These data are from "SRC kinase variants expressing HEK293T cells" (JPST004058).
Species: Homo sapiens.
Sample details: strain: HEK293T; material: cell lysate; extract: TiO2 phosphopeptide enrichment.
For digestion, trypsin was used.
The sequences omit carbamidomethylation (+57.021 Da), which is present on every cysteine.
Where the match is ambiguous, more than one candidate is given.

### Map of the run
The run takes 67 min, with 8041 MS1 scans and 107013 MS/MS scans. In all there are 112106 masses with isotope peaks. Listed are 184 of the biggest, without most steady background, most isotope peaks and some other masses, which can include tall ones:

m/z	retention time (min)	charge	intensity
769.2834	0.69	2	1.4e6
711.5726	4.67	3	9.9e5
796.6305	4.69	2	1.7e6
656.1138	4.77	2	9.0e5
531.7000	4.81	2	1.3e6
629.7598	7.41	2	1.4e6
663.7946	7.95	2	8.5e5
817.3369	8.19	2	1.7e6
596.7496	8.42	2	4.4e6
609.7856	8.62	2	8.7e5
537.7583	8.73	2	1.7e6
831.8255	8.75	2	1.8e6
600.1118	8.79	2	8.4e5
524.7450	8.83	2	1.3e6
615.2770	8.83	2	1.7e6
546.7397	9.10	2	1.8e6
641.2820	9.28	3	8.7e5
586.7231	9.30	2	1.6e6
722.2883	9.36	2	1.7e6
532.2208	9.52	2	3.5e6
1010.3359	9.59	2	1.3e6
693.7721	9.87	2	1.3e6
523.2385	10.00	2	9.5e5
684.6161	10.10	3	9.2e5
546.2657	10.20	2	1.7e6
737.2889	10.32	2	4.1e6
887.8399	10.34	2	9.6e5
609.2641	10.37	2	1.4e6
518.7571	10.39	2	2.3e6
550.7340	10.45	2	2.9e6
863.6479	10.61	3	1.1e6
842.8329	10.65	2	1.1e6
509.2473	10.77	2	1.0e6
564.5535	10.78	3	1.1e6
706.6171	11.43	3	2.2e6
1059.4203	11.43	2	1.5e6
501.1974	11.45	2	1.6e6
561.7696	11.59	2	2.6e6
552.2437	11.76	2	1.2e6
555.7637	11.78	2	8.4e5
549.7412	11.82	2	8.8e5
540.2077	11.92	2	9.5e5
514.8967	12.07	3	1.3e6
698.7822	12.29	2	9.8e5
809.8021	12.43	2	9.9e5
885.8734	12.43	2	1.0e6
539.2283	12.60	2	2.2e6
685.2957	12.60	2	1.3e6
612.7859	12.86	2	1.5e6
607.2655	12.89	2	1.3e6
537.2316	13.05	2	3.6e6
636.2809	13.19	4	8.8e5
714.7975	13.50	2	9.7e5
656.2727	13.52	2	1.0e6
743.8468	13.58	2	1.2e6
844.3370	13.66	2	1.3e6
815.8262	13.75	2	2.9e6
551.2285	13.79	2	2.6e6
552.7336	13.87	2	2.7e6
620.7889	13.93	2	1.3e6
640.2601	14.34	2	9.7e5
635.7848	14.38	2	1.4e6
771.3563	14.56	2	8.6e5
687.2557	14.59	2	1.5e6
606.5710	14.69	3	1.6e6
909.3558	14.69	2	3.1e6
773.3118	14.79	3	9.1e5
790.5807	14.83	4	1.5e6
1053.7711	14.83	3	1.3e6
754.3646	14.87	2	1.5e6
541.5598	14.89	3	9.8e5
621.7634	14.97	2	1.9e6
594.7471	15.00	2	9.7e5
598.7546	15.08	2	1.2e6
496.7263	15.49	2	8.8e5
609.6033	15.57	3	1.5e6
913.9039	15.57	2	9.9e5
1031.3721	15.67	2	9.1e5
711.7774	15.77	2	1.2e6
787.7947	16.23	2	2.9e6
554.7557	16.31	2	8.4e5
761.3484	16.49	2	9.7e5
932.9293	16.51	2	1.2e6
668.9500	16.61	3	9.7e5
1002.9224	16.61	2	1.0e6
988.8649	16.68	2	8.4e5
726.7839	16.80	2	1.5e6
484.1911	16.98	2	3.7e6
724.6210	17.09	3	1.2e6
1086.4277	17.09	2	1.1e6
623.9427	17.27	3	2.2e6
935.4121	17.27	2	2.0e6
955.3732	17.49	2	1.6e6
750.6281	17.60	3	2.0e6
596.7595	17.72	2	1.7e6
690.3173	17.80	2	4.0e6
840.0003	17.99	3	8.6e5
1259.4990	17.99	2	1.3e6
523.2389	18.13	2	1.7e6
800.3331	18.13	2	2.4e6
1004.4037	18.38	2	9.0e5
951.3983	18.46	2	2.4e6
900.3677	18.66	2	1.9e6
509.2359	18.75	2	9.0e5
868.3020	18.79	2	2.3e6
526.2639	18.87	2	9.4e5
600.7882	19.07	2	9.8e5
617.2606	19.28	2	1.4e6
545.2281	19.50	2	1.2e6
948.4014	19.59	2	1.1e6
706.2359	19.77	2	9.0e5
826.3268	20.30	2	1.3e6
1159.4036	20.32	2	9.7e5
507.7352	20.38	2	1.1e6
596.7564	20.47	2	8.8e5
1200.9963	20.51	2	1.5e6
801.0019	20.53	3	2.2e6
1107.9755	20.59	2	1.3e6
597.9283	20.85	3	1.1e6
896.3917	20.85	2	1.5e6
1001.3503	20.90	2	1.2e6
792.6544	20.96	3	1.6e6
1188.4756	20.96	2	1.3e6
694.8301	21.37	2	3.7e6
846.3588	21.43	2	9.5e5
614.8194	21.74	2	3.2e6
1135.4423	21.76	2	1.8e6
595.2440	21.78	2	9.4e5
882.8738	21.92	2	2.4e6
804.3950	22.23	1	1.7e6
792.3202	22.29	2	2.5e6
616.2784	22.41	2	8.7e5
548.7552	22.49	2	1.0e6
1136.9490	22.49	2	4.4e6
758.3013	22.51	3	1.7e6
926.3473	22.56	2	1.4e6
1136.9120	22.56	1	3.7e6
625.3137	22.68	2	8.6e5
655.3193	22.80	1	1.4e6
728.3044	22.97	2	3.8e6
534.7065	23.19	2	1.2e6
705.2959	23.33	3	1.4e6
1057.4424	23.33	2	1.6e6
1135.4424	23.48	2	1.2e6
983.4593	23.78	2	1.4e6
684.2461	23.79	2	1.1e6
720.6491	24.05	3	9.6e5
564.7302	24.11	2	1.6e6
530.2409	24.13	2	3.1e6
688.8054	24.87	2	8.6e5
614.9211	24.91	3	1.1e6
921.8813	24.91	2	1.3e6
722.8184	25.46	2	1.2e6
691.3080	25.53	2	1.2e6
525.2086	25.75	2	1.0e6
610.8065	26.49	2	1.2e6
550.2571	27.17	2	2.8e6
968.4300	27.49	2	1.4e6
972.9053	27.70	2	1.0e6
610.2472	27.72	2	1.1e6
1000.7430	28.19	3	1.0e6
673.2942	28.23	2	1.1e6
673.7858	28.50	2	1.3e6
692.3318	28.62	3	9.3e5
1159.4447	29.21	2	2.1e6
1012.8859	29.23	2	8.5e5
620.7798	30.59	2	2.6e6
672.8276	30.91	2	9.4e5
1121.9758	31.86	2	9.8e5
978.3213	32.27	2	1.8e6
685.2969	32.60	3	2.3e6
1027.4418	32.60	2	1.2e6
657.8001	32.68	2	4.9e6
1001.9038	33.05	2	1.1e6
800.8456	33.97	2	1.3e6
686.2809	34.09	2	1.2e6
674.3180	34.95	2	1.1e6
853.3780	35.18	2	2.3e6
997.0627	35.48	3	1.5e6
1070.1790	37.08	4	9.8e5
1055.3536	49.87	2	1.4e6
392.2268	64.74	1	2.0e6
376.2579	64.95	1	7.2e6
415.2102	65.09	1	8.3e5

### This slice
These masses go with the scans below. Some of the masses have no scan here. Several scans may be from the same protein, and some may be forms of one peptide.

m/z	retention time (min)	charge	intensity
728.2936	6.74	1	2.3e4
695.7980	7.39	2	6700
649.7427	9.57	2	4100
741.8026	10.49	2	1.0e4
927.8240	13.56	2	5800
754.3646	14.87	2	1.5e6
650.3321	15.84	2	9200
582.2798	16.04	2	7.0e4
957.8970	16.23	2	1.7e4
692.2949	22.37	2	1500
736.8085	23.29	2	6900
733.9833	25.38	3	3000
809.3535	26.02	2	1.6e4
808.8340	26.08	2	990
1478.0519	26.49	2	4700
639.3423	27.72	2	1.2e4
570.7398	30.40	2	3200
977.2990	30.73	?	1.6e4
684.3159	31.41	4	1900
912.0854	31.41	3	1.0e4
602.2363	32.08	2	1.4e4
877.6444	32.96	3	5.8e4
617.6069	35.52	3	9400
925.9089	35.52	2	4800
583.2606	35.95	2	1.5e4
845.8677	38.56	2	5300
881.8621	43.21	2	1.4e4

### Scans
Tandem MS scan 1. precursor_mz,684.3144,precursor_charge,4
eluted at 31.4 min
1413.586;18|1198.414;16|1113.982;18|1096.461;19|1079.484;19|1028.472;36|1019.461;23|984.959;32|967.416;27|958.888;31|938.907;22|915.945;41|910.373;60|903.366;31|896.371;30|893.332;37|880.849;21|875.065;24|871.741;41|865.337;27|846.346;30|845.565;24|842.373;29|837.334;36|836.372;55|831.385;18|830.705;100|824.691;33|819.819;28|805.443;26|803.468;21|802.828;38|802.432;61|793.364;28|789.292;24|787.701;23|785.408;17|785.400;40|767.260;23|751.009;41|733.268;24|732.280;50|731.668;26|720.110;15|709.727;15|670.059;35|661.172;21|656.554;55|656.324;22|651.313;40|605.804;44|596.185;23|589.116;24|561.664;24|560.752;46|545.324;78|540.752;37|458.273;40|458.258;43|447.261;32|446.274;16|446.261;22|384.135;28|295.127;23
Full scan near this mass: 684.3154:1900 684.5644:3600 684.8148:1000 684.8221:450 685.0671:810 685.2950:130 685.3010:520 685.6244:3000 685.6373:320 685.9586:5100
Proposed peptide: NLEEGHSSTVAAHY(+79.97)NELQEVGLEK 80%
Protein: mRNA cap guanine-N(7) methyltransferase (RNMT, O43148), if the peptide is right
Matched peaks: 446.261 [y4] | 545.324 [y5] | 802.432 [y7] | 458.258 [y8²⁺] | 793.364 [y21³⁺] | 836.372 [y22³⁺] | 910.373 [b16²⁺] | 785.408 [y7-NH3] | 1019.461 [y18-NH3²⁺] | 837.334 [b8-NH3]

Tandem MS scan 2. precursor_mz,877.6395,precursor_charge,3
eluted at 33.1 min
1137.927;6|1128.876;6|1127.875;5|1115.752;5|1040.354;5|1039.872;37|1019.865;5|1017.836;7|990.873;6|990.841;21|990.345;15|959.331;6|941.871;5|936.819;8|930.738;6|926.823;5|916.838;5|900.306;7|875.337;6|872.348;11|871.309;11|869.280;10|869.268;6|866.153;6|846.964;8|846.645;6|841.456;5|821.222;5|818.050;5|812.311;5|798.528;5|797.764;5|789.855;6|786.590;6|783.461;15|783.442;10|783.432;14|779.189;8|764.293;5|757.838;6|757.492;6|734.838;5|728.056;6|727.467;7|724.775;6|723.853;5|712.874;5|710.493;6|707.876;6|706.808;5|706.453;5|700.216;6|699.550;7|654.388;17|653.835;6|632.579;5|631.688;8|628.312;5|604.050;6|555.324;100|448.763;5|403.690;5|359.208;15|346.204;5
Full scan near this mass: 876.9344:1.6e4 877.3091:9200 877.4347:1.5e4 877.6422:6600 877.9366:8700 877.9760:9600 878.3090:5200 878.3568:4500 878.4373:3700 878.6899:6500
Proposed peptide: no confident match

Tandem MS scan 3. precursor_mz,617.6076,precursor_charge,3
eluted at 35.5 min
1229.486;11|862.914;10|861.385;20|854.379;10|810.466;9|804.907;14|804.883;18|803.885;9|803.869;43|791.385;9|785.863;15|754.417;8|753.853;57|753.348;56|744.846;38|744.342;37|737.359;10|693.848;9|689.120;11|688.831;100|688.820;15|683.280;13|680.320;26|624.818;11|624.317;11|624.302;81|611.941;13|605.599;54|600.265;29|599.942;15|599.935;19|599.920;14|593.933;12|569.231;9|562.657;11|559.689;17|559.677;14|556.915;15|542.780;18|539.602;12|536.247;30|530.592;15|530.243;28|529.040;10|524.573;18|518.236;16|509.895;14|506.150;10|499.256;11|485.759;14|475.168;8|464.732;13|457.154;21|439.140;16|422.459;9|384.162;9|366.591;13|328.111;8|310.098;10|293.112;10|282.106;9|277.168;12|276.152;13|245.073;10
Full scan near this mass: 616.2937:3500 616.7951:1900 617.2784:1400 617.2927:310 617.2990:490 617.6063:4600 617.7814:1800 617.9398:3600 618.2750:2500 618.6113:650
Proposed peptide: EDTEEYNLRDYFEK 99%
Protein: Heterogeneous nuclear ribonucleoprotein A3 (HNRNPA3, P51991)
Matched peaks: 276.152 [y2] | 485.759 [y7²⁺] | 542.780 [y8²⁺] | 624.302 [y9²⁺] | 688.831 [y10²⁺] | 753.348 [y11²⁺] | 803.869 [y12²⁺] | 536.247 [y12³⁺] | 861.385 [y13²⁺] | 245.073 [b2] | 475.168 [b4] | 680.320 [y10-NH3²⁺] | 744.342 [y11-H2O²⁺] | 744.846 [y11-NH3²⁺] | 328.111 [b3-H2O] | 457.154 [b4-H2O] | 611.941 [precursor-NH3³⁺] | 293.112 [internal EY] | 753.853 [y11²⁺ 13C]

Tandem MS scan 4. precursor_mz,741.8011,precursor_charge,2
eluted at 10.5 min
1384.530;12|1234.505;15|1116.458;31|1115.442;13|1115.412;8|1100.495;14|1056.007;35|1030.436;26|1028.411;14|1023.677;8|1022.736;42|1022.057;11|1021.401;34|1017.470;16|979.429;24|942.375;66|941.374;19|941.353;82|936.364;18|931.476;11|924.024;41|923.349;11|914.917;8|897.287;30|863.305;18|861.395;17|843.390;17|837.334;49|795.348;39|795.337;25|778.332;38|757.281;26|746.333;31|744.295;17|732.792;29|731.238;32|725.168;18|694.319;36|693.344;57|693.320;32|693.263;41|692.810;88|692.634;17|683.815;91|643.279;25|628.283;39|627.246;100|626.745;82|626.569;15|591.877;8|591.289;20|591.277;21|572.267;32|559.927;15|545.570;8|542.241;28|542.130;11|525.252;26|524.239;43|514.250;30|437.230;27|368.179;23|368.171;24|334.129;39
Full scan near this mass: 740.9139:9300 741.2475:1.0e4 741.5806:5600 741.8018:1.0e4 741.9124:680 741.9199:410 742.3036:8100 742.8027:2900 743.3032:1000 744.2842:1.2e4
Proposed peptide: VMHSSPSS(+79.97)PSSDGK 40%; else VMHSSPSSPSS(+79.97)DGK 25%; else VMHSSPSSPS(+79.97)SDGK 25%
Too few site-determining ions to place the modification firmly.
Protein: Oxysterol-binding protein 2 (OSBP2, Q969R2)
Matched peaks, assuming the first: 757.281 [y7] | 941.353 [y9] | 1028.411 [y10] | 1115.412 [y11] | 626.745 [y12²⁺] | 368.171 [b3] | 542.241 [b5] | 572.267 [y6-H2O] | 746.333 [y8-H3PO4] | 843.390 [y9-H3PO4] | 923.349 [y9-H2O] | 643.279 [y13-H3PO4²⁺] | 524.239 [b5-H2O] | 795.348 [b8-H3PO4] | 979.429 [b10-H3PO4] | 692.810 [precursor-H3PO4²⁺] | 732.792 [precursor-H2O²⁺] | 627.246 [y12²⁺ 13C]

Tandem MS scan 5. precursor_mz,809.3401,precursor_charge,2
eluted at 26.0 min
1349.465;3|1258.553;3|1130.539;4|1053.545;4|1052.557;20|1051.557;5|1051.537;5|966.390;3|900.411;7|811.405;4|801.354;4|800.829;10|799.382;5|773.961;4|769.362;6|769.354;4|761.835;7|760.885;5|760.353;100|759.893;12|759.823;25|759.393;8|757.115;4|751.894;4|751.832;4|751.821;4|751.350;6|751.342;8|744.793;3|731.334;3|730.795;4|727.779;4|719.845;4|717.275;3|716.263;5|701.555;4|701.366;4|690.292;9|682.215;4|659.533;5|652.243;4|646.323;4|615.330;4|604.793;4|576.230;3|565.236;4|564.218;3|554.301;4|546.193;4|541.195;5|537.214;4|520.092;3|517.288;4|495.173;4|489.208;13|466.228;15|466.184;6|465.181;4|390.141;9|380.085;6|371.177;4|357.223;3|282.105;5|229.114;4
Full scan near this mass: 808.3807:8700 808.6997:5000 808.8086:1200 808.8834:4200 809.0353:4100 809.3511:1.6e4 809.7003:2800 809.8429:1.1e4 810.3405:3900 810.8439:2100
Proposed peptide: RLSS(+79.97)QFENSVY(+79.97)K 90%; else RLS(+79.97)SQFENSVY(+79.97)K 5%
Too few site-determining ions to place the modification firmly.
Protein: MORC family CW-type zinc finger protein 3 (MORC3, Q14149)
Matched peaks, assuming the first: 390.141 [y2] | 489.208 [y3] | 966.390 [y7] | 357.223 [b3] | 565.236 [b9²⁺] | 554.301 [b5-H3PO4] | 701.366 [b6-H3PO4] | 760.353 [precursor-H3PO4²⁺] | 800.829 [precursor-NH3²⁺]

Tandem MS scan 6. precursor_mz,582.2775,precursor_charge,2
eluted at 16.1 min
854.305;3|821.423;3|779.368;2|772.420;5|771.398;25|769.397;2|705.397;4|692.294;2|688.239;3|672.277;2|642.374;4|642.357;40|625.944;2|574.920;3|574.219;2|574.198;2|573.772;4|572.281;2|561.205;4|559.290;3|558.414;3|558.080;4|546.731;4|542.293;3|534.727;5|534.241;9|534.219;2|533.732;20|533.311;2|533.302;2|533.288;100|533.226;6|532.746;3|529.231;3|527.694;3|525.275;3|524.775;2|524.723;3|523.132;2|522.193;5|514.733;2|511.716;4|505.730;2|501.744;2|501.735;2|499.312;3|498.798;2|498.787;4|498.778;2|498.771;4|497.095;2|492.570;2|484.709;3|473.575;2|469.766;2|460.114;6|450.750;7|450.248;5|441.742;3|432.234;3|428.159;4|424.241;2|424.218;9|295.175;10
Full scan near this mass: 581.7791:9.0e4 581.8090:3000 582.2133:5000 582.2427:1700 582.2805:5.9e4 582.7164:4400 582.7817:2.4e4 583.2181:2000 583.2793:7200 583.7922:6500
Proposed peptide: S(+79.97)PKEPEQLR 98%
Protein: Heterogeneous nuclear ribonucleoprotein A1 (HNRNPA1, P09651) (or a close relative)
Matched peaks: 642.357 [y5] | 771.398 [y6] | 450.248 [y7²⁺] | 498.778 [y8²⁺] | 522.193 [b4] | 441.742 [y7-NH3²⁺] | 295.175 [b3-H3PO4] | 424.218 [b4-H3PO4] | 533.288 [precursor-H3PO4²⁺] | 573.772 [precursor-NH3²⁺]

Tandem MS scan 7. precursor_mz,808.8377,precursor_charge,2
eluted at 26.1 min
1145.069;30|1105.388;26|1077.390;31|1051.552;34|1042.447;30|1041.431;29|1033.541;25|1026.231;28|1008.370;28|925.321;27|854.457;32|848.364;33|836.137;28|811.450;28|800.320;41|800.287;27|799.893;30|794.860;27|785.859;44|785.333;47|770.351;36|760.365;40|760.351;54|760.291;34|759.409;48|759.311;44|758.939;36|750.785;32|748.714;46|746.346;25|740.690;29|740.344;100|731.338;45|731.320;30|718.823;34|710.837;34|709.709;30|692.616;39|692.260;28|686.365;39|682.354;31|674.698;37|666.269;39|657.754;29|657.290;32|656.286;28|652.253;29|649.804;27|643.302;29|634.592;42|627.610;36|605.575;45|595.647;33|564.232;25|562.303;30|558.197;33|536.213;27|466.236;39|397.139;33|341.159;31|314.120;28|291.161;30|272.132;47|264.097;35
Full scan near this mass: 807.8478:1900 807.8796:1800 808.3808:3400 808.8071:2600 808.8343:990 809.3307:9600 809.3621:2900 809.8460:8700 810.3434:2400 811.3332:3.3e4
Proposed peptide: none found

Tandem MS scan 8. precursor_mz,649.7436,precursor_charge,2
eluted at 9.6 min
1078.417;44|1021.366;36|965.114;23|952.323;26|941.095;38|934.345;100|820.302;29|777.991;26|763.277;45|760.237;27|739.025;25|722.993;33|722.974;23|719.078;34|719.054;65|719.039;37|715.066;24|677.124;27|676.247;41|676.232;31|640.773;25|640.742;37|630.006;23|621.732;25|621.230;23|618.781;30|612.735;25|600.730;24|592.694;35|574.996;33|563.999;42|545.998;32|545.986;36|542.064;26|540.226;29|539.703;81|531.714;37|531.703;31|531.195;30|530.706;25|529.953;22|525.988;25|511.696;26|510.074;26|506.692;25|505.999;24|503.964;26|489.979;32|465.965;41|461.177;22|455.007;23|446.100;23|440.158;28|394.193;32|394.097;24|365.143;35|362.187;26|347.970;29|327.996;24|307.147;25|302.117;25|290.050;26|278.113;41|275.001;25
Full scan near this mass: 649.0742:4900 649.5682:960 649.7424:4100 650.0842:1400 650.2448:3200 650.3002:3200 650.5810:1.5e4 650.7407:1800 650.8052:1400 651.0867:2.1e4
Proposed peptide: GYGSGGGSGGY(+79.97)GSR 98%
Protein: Heterogeneous nuclear ribonucleoprotein A3 (HNRNPA3, P51991)
Matched peaks: 676.247 [y6] | 763.277 [y7] | 820.302 [y8] | 934.345 [y10] | 1021.366 [y11] | 539.703 [y12²⁺] | 621.230 [y13²⁺] | 278.113 [b3] | 365.143 [b4] | 530.706 [y12-H2O²⁺] | 531.195 [y12-NH3²⁺] | 461.177 [b6-H2O] | 640.742 [precursor-H2O²⁺] | 621.732 [y13²⁺ 13C]

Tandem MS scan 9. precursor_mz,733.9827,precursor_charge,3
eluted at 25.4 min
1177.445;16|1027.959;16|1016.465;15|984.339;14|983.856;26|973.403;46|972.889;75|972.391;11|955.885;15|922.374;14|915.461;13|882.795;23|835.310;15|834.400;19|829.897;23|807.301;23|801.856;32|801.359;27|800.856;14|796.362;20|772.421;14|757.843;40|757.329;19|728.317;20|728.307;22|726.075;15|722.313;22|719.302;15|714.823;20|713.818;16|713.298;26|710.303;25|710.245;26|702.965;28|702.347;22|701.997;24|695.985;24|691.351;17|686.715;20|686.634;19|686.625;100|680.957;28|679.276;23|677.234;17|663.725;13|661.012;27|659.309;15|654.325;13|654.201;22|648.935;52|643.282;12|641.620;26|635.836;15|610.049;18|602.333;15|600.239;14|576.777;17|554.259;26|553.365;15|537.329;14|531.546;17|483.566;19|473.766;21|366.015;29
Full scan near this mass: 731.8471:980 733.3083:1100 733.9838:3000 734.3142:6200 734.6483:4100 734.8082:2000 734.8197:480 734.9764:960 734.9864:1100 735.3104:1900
Proposed peptide: AALTY(+79.97)SSGFDHHLGDQSGEK 90%
Protein: Zinc finger protein 445 (ZNF445, P59923)
Matched peaks: 554.259 [y10²⁺] | 713.818 [y13²⁺] | 757.329 [y14²⁺] | 800.856 [y15²⁺] | 972.889 [y17²⁺] | 686.625 [y18³⁺] | 710.303 [y19³⁺] | 600.239 [b5] | 728.307 [precursor-NH3³⁺]

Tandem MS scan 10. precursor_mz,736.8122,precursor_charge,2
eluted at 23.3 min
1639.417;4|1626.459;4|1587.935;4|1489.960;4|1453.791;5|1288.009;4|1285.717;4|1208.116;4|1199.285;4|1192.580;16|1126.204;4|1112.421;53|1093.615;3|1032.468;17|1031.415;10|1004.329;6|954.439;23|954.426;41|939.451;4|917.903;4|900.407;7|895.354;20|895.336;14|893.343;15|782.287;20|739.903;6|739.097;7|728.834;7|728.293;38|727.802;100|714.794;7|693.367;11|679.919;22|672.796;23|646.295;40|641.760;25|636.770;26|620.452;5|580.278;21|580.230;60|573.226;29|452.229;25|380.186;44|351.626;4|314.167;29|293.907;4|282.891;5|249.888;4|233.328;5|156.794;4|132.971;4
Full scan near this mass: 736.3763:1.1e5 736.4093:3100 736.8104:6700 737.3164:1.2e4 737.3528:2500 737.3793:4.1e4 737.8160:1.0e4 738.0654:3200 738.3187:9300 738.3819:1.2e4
Proposed peptide: EALEHLCTY(+79.97)EK 90%
Protein: N-alpha-acetyltransferase 15, NatA auxiliary subunit (NAA15, Q9BXJ9)
Matched peaks: 893.343 [y6] | 580.230 [y8²⁺] | 636.770 [y9²⁺] | 314.167 [b3] | 580.278 [b5] | 693.367 [b6] | 954.439 [b8] | 727.802 [precursor-H2O²⁺] | 728.293 [precursor-NH3²⁺]

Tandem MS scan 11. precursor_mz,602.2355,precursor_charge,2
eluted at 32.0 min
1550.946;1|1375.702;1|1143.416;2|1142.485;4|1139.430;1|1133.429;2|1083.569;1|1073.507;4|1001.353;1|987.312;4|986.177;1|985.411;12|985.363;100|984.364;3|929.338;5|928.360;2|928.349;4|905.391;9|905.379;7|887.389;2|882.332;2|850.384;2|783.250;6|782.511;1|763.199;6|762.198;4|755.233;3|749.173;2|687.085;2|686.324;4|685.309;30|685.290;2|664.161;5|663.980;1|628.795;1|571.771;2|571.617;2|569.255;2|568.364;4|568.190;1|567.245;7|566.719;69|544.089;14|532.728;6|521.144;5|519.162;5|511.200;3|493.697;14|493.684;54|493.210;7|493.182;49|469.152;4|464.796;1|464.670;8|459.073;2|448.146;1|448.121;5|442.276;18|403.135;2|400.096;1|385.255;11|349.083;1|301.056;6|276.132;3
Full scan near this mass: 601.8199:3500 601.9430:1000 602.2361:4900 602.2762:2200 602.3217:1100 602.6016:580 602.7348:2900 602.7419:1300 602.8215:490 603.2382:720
Proposed peptide: AFGY(+79.97)Y(+79.97)GPLR 99%
Protein: Serine/arginine-rich splicing factor 3 (SRSF3, P84103)
Matched peaks: 385.255 [y3] | 442.276 [y4] | 685.309 [y5] | 928.349 [y6] | 464.670 [y6²⁺] | 985.363 [y7] | 493.182 [y7²⁺] | 566.719 [y8²⁺] | 276.132 [b3] | 519.162 [b4] | 762.198 [b5] | 301.056 [internal GY(+79.97)] | 544.089 [internal GY(+79.97)Y(+79.97)] | 493.684 [y7²⁺ 13C]

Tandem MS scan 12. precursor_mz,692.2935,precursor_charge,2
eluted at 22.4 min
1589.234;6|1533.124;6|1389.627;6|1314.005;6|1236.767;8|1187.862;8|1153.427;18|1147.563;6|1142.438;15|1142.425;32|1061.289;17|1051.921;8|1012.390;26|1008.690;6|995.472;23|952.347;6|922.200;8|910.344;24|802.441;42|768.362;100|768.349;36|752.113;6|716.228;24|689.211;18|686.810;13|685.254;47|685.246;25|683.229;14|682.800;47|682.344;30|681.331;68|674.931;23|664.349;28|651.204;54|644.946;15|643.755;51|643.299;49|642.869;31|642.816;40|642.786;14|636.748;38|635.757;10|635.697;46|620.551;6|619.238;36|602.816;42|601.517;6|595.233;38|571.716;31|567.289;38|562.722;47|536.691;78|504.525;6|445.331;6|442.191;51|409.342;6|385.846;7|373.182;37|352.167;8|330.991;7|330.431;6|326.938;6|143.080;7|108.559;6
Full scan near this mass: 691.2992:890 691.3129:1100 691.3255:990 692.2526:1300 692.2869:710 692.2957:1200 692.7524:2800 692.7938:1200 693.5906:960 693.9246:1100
Proposed peptide: LQMY(+79.97)SGGTQYR 95%
Protein: Protein aurora borealis (BORA, Q6PGQ7)
Matched peaks: 567.289 [y4] | 681.331 [y6] | 768.362 [y7] | 1142.438 [y9] | 571.716 [y9²⁺] | 635.757 [y10²⁺] | 562.722 [y9-H2O²⁺] | 685.246 [b5-H2O] | 643.299 [precursor-H3PO4²⁺]

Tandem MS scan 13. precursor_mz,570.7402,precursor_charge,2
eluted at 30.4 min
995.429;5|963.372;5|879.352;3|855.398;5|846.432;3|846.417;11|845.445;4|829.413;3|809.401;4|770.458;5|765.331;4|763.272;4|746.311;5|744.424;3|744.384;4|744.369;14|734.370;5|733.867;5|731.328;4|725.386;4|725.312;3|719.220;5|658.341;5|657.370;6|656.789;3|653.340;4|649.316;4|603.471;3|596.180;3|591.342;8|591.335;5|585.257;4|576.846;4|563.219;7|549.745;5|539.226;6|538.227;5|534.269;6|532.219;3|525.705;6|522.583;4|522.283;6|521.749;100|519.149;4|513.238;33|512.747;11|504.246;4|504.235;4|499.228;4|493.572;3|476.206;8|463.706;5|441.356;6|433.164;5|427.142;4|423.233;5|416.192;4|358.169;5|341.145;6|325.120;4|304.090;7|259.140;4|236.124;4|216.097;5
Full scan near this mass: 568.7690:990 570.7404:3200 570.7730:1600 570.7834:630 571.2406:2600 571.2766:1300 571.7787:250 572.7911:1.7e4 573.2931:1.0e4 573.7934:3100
Proposed peptide: SQT(+79.97)SSFFTR 70%; else S(+79.97)QTSSFFTR 20%
Too few site-determining ions to place the modification firmly.
Protein: E3 ubiquitin-protein ligase RNF34 (RNF34, Q969K3)
Matched peaks, assuming the first: 423.233 [y3] | 744.369 [y6] | 216.097 [b2] | 259.140 [y2-NH3] | 521.749 [precursor-H3PO4²⁺]

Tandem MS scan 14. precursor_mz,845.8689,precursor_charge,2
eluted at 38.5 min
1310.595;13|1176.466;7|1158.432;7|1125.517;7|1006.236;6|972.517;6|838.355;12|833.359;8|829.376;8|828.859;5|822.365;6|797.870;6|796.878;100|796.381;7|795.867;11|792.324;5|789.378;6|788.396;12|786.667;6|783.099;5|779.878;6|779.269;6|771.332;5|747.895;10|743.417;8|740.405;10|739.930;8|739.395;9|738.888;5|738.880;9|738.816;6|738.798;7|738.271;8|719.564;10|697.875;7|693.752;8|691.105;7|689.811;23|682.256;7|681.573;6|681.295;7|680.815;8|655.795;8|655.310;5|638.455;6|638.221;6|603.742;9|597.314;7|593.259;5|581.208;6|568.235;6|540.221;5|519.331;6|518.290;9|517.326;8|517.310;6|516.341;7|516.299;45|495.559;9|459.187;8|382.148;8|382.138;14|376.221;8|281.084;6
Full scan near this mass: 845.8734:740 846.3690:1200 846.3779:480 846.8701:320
Proposed peptide: TIS(+79.97)PSTS(+79.97)NNIPLMR 55%; else TIS(+79.97)PST(+79.97)SNNIPLMR 30%
Too few site-determining ions to place the modification firmly.
Protein: Serine/threonine-protein kinase D1 (PRKD1, Q15139) (or a close relative)
Matched peaks, assuming the first: 516.299 [y4] | 743.417 [y6] | 1125.517 [y9] | 655.310 [y11²⁺] | 738.798 [y12²⁺] | 382.138 [b3] | 689.811 [y12-H3PO4²⁺] | 1158.432 [b10-NH3] | 796.878 [precursor-H3PO4²⁺]

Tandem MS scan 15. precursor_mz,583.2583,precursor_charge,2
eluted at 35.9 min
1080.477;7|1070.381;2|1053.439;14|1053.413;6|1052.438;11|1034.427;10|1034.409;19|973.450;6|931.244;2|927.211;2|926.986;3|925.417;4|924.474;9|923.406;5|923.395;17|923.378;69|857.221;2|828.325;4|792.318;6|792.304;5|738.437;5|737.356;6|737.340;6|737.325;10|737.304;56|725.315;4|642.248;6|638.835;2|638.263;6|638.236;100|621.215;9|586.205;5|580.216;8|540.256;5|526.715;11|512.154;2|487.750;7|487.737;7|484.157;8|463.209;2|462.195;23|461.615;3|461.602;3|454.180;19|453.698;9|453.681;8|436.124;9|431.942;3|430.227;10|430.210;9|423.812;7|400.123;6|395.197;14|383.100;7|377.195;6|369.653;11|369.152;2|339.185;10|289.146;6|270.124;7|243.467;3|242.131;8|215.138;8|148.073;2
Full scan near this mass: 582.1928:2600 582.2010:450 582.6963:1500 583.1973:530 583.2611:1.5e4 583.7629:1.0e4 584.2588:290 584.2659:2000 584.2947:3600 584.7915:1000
Proposed peptide: LEWVY(+79.97)GYR 95%; else LEWVYGY(+79.97)R 5%
Too few site-determining ions to place the modification firmly.
Protein: Echinoderm microtubule-associated protein-like 1 (EML1, O00423) (or a close relative)
Matched peaks, assuming the first: 395.197 [y3] | 638.236 [y4] | 737.304 [y5] | 369.152 [y5²⁺] | 923.378 [y6] | 462.195 [y6²⁺] | 1052.438 [y7] | 526.715 [y7²⁺] | 828.325 [b6] | 377.195 [y3-H2O] | 621.215 [y4-NH3] | 453.681 [y6-NH3²⁺] | 1034.409 [y7-H2O] | 215.138 [a2] | 400.123 [internal VY(+79.97)G] | 586.205 [internal WVY(+79.97)G] | 1053.439 [y7 13C]

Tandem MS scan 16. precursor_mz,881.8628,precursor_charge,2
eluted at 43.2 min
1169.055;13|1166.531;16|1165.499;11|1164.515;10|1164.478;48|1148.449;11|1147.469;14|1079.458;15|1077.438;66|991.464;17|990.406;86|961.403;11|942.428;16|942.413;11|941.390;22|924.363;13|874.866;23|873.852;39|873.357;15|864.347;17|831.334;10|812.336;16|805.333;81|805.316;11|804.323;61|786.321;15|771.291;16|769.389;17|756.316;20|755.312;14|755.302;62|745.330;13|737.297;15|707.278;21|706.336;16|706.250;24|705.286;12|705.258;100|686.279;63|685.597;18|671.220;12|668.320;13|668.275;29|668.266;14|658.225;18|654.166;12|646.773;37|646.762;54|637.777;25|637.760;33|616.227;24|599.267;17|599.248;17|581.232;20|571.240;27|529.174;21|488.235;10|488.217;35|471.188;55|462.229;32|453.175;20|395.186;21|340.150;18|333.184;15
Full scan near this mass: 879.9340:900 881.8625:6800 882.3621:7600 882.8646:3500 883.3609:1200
Proposed peptide: (-17.03)-QLDMQSSWVY(+79.97)ETGR 99%
Protein: Zinc finger CCCH domain-containing protein 14 (ZC3H14, Q6PJT7)
Matched peaks: 333.184 [y3] | 462.229 [y4] | 705.258 [y5] | 804.323 [y6] | 990.406 [y7] | 1077.438 [y8] | 1164.478 [y9] | 646.773 [y10²⁺] | 340.150 [b3] | 471.188 [b4] | 599.248 [b5] | 686.279 [b6] | 786.321 [y6-H2O] | 637.760 [y10-H2O²⁺] | 453.175 [b4-H2O] | 581.232 [b5-H2O] | 668.275 [b6-H2O] | 755.302 [b7-H2O] | 488.217 [internal LDMQ] | 658.225 [internal WVY(+79.97)E]

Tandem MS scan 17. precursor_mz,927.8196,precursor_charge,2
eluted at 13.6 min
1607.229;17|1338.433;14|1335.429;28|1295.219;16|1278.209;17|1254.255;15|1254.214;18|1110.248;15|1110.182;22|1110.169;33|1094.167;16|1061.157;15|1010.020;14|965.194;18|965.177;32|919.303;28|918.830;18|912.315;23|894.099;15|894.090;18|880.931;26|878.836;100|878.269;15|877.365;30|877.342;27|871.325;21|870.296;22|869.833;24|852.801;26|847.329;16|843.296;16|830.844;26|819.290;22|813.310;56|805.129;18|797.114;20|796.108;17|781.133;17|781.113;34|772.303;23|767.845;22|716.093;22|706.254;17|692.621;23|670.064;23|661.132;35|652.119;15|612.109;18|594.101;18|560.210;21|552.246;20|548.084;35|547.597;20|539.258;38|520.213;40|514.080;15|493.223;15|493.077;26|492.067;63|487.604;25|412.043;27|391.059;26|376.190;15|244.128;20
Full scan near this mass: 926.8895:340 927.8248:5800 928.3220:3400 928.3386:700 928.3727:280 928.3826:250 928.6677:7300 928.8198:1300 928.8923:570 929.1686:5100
Proposed peptide: NQGGYGGSS(+79.97)SSSS(+79.97)YGSGR 15%; else NQGGYGGSSS(+79.97)SSS(+79.97)YGSGR 10%; else NQGGYGGS(+79.97)SSSSS(+79.97)YGSGR 10%; else NQGGYGGSSSSS(+79.97)SY(+79.97)GSGR 5%
Too few site-determining ions to place the modification firmly.
Protein: Heterogeneous nuclear ribonucleoprotein A1 (HNRNPA1, P09651) (or a close relative), if the peptide is right
Matched peaks, assuming the first: 376.190 [y4] | 539.258 [y5] | 706.254 [y6] | 1335.429 [y13] | 520.213 [b5] | 560.210 [b6-NH3] | 877.342 [b10-H3PO4] | 878.836 [precursor-H3PO4²⁺] | 918.830 [precursor-H2O²⁺] | 919.303 [precursor-NH3²⁺]

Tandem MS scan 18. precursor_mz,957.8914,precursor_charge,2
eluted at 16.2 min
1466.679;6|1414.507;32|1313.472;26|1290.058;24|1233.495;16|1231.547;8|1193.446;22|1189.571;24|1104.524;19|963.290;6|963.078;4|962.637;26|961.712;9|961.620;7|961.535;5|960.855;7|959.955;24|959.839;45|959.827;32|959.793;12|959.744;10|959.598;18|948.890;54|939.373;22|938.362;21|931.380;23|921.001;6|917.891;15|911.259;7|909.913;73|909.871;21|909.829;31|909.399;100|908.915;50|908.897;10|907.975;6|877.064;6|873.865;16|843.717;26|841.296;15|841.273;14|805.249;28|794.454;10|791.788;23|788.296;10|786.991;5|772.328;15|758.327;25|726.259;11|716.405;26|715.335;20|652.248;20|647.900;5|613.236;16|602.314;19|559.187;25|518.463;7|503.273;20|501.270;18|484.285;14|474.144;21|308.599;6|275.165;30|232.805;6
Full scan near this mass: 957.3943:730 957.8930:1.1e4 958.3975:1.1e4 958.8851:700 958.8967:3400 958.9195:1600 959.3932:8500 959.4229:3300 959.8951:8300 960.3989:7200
Proposed peptide: S(+79.97)RSSNNDDEDLTPEQK 55%; else SRSS(+79.97)NNDDEDLTPEQK 20%; else SRS(+79.97)SNNDDEDLTPEQK 15%
Too few site-determining ions to place the modification firmly.
Protein: Isoform B+delta of Transcription factor 4 (TCF4, P15884-4) (or a close relative)
Matched peaks, assuming the first: 501.270 [y4] | 602.314 [y5] | 726.259 [b6] | 841.273 [b7] | 1313.472 [b11] | 1414.507 [b12] | 908.897 [precursor-H3PO4²⁺] | 948.890 [precursor-H2O²⁺]

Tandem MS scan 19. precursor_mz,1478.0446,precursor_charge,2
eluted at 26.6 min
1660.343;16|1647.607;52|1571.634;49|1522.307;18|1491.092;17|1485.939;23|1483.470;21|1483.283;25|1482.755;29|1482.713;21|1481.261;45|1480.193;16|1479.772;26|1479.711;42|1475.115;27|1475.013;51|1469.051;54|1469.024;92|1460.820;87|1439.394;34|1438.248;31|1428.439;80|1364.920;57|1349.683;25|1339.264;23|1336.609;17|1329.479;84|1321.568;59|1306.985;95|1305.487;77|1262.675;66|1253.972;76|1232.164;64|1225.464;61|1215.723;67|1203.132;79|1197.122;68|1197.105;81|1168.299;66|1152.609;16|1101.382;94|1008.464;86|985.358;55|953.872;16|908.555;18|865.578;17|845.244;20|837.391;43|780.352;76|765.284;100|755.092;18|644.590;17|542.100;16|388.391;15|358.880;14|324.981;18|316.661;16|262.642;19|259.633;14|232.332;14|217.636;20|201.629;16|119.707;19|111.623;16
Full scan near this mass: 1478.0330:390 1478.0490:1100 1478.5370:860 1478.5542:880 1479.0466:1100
Proposed peptide: GGGGYGGSGDGY(+79.97)N(+0.98)GFGNDGGYGGGGPGYSGGSR 55%
Protein: Heterogeneous nuclear ribonucleoprotein A1 (HNRNPA1, P09651), if the peptide is right
Matched peaks: 837.391 [y9] | 1008.464 [y12] | 1571.634 [y18] | 1225.464 [y26²⁺] | 1253.972 [y27²⁺] | 765.284 [b10] | 1469.051 [precursor-H2O²⁺]

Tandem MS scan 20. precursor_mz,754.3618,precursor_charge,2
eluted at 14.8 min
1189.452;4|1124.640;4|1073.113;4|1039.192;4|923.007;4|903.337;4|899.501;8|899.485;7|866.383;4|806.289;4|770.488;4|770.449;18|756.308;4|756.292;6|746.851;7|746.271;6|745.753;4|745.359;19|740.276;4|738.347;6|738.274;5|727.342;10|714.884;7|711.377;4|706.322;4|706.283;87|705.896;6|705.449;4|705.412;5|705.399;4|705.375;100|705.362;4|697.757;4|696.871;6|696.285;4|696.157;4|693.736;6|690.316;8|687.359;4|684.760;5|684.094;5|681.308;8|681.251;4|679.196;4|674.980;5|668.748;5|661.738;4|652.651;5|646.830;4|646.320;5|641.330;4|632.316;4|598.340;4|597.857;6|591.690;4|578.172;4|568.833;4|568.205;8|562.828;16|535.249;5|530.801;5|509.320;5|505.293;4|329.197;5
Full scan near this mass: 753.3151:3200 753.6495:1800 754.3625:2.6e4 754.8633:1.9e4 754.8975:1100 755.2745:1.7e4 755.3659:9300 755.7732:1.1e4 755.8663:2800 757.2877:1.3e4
Proposed peptide: SES(+79.97)PKEPEQLRK 80%; else S(+79.97)ESPKEPEQLRK 20%
Too few site-determining ions to place the modification firmly.
Protein: Heterogeneous nuclear ribonucleoprotein A1 (HNRNPA1, P09651) (or a close relative)
Matched peaks, assuming the first: 770.449 [y6] | 899.501 [y7] | 1124.640 [y9] | 562.828 [y9²⁺] | 646.320 [y10²⁺] | 738.274 [b6] | 681.308 [b11²⁺] | 505.293 [y8-H2O²⁺] | 866.383 [b8-H3PO4] | 632.316 [b11-H3PO4²⁺] | 705.375 [precursor-H3PO4²⁺] | 745.359 [precursor-H2O²⁺]

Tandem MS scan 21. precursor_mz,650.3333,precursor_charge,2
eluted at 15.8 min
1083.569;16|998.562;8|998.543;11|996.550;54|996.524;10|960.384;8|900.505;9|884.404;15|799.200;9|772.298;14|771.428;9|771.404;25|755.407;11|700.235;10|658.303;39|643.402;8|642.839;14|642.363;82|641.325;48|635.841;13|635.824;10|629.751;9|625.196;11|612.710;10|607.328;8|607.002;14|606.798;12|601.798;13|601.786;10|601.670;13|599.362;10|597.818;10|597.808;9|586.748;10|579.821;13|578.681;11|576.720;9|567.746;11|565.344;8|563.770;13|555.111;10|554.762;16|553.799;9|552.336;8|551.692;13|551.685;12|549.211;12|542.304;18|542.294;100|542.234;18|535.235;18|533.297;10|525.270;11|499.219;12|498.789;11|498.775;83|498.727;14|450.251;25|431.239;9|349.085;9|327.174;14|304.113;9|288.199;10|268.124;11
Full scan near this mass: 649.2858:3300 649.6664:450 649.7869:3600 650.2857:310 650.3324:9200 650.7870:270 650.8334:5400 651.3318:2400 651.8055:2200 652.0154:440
Compared with scan 6, this peptide measures about 136.11 Da heavier. Recurring here: that scan's y5, y6, y7²⁺ and y8²⁺. Shifted by that mass: that scan's b4 to 658.303 (b6 here).
Proposed peptide: SESPKEPEQLR 99%
Protein: Heterogeneous nuclear ribonucleoprotein A1 (HNRNPA1, P09651) (or a close relative)
Matched peaks: 288.199 [y2] | 642.363 [y5] | 771.404 [y6] | 450.251 [y7²⁺] | 996.550 [y8] | 498.775 [y8²⁺] | 1083.569 [y9] | 542.294 [y9²⁺] | 304.113 [b3] | 658.303 [b6] | 884.404 [b8] | 533.297 [y9-H2O²⁺] | 597.808 [y10-H2O²⁺] | 554.762 [b10-NH3²⁺] | 641.325 [precursor-H2O²⁺]

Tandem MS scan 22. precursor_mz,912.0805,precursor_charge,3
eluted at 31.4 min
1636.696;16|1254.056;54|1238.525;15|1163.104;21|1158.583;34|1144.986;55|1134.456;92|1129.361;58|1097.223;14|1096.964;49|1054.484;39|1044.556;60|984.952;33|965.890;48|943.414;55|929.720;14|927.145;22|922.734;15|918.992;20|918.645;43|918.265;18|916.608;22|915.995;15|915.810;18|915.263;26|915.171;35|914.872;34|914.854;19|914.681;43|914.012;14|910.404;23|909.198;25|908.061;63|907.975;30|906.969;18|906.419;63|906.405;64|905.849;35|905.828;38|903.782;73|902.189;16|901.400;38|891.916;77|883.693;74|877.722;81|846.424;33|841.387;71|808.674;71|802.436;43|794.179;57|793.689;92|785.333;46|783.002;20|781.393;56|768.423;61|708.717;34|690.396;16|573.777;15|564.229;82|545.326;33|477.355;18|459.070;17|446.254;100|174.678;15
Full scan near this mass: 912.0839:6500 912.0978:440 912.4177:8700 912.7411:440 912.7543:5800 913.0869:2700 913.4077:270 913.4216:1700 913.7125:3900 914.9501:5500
Proposed peptide: NLEEGHSSTVAAHY(+79.97)NELQEVGLEK 90%
Protein: mRNA cap guanine-N(7) methyltransferase (RNMT, O43148)
Matched peaks: 446.254 [y4] | 545.326 [y5] | 802.436 [y7] | 1044.556 [y9] | 1158.583 [y10] | 1254.056 [y22²⁺] | 1054.484 [b10] | 1144.986 [b20²⁺] | 906.405 [precursor-NH3³⁺]

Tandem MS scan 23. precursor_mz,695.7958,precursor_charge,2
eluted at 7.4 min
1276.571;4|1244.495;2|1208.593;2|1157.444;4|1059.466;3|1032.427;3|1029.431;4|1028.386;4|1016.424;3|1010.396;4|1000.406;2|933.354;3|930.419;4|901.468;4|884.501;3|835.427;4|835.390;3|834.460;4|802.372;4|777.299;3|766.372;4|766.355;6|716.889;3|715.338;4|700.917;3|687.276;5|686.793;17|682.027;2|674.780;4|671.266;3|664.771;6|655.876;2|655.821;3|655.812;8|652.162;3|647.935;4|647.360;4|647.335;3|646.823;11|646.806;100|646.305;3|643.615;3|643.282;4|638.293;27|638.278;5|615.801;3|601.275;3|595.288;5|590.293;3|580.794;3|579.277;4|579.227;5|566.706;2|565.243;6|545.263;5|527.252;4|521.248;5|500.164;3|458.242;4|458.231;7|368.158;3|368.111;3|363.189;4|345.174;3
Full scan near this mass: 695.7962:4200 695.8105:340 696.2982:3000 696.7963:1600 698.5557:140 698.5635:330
Proposed peptide: DSRVSTS(+79.97)SQESK 60%; else DSRVS(+79.97)TSSQESK 20%; else DSRVSTSS(+79.97)QESK 10%; else DSRVST(+79.97)SSQESK 5%
Too few site-determining ions to place the modification firmly.
Protein: Zinc finger CCCH domain-containing protein 14 (ZC3H14, Q6PJT7)
Matched peaks, assuming the first: 363.189 [y3] | 933.354 [y8] | 1032.427 [y9] | 638.278 [y11²⁺] | 458.231 [b4] | 545.263 [b5] | 646.305 [b6] | 1028.386 [b9] | 1157.444 [b10] | 579.227 [b10²⁺] | 1244.495 [b11] | 345.174 [y3-H2O] | 835.390 [y8-H3PO4] | 527.252 [b5-H2O] | 715.338 [b7-H3PO4] | 802.372 [b8-H3PO4] | 930.419 [b9-H3PO4] | 1010.396 [b9-H2O] | 1059.466 [b10-H3PO4] | 1000.406 [a9] | 646.806 [precursor-H3PO4²⁺] | 686.793 [precursor-H2O²⁺] | 687.276 [precursor-NH3²⁺]

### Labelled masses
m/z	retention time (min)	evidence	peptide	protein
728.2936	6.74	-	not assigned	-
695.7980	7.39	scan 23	DSRVSTS(+79.97)SQESK (site uncertain)	ZC3H14
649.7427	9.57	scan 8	GYGSGGGSGGY(+79.97)GSR	HNRNPA3
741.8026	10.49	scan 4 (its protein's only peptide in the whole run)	VMHSSPSS(+79.97)PSSDGK (site uncertain)	OSBP2 (rests on one peptide)
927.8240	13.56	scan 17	NQGGYGGSS(+79.97)SSSS(+79.97)YGSGR (only a guess)	HNRNPA1 (or a close relative), if the peptide is right
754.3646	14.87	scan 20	SES(+79.97)PKEPEQLRK (site uncertain)	HNRNPA1 (or a close relative)
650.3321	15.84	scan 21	SESPKEPEQLR	HNRNPA1 (or a close relative)
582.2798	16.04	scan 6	S(+79.97)PKEPEQLR	HNRNPA1 (or a close relative)
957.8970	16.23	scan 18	S(+79.97)RSSNNDDEDLTPEQK (site uncertain)	TCF4 (or a close relative)
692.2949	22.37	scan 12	LQMY(+79.97)SGGTQYR	BORA
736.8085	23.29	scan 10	EALEHLCTY(+79.97)EK	NAA15
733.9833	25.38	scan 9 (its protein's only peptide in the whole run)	AALTY(+79.97)SSGFDHHLGDQSGEK	ZNF445 (rests on one peptide)
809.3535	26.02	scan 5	RLSS(+79.97)QFENSVY(+79.97)K (site uncertain)	MORC3
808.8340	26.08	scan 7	not assigned	-
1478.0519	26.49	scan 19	GGGGYGGSGDGY(+79.97)N(+0.98)GFGNDGGYGGGGPGYSGGSR (uncertain)	HNRNPA1, if the peptide is right
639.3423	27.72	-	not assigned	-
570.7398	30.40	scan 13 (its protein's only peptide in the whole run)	SQT(+79.97)SSFFTR (site uncertain)	RNF34 (rests on one peptide)
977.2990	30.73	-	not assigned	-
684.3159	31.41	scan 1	NLEEGHSSTVAAHY(+79.97)NELQEVGLEK (uncertain)	RNMT, if the peptide is right
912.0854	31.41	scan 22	NLEEGHSSTVAAHY(+79.97)NELQEVGLEK	RNMT
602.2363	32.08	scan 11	AFGY(+79.97)Y(+79.97)GPLR	SRSF3
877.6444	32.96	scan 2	not assigned	-
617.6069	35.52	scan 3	EDTEEYNLRDYFEK	HNRNPA3
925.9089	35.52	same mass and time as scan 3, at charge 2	EDTEEYNLRDYFEK	HNRNPA3
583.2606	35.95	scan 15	LEWVY(+79.97)GYR (site uncertain)	EML1 (or a close relative)
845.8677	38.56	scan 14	TIS(+79.97)PSTS(+79.97)NNIPLMR (site uncertain)	PRKD1 (or a close relative)
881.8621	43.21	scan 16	(-17.03)-QLDMQSSWVY(+79.97)ETGR	ZC3H14

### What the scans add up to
- Scans 3 and 8: 2 peptides of Heterogeneous nuclear ribonucleoprotein A3 (HNRNPA3, P51991). These scans cover residues 135-148 and 363-376 of its 378 residues.
- Scans 6, 20 and 21: 3 peptides of Heterogeneous nuclear ribonucleoprotein A1 (HNRNPA1, P09651). These scans cover residues 4-15 of its 372 residues. Each could also come from a close relative. Scans 17 and 19 may belong here too.
- Scans 16 and 23: 2 peptides of Zinc finger CCCH domain-containing protein 14 (ZC3H14, Q6PJT7). These scans cover residues 128-139 and 246-259 of its 736 residues.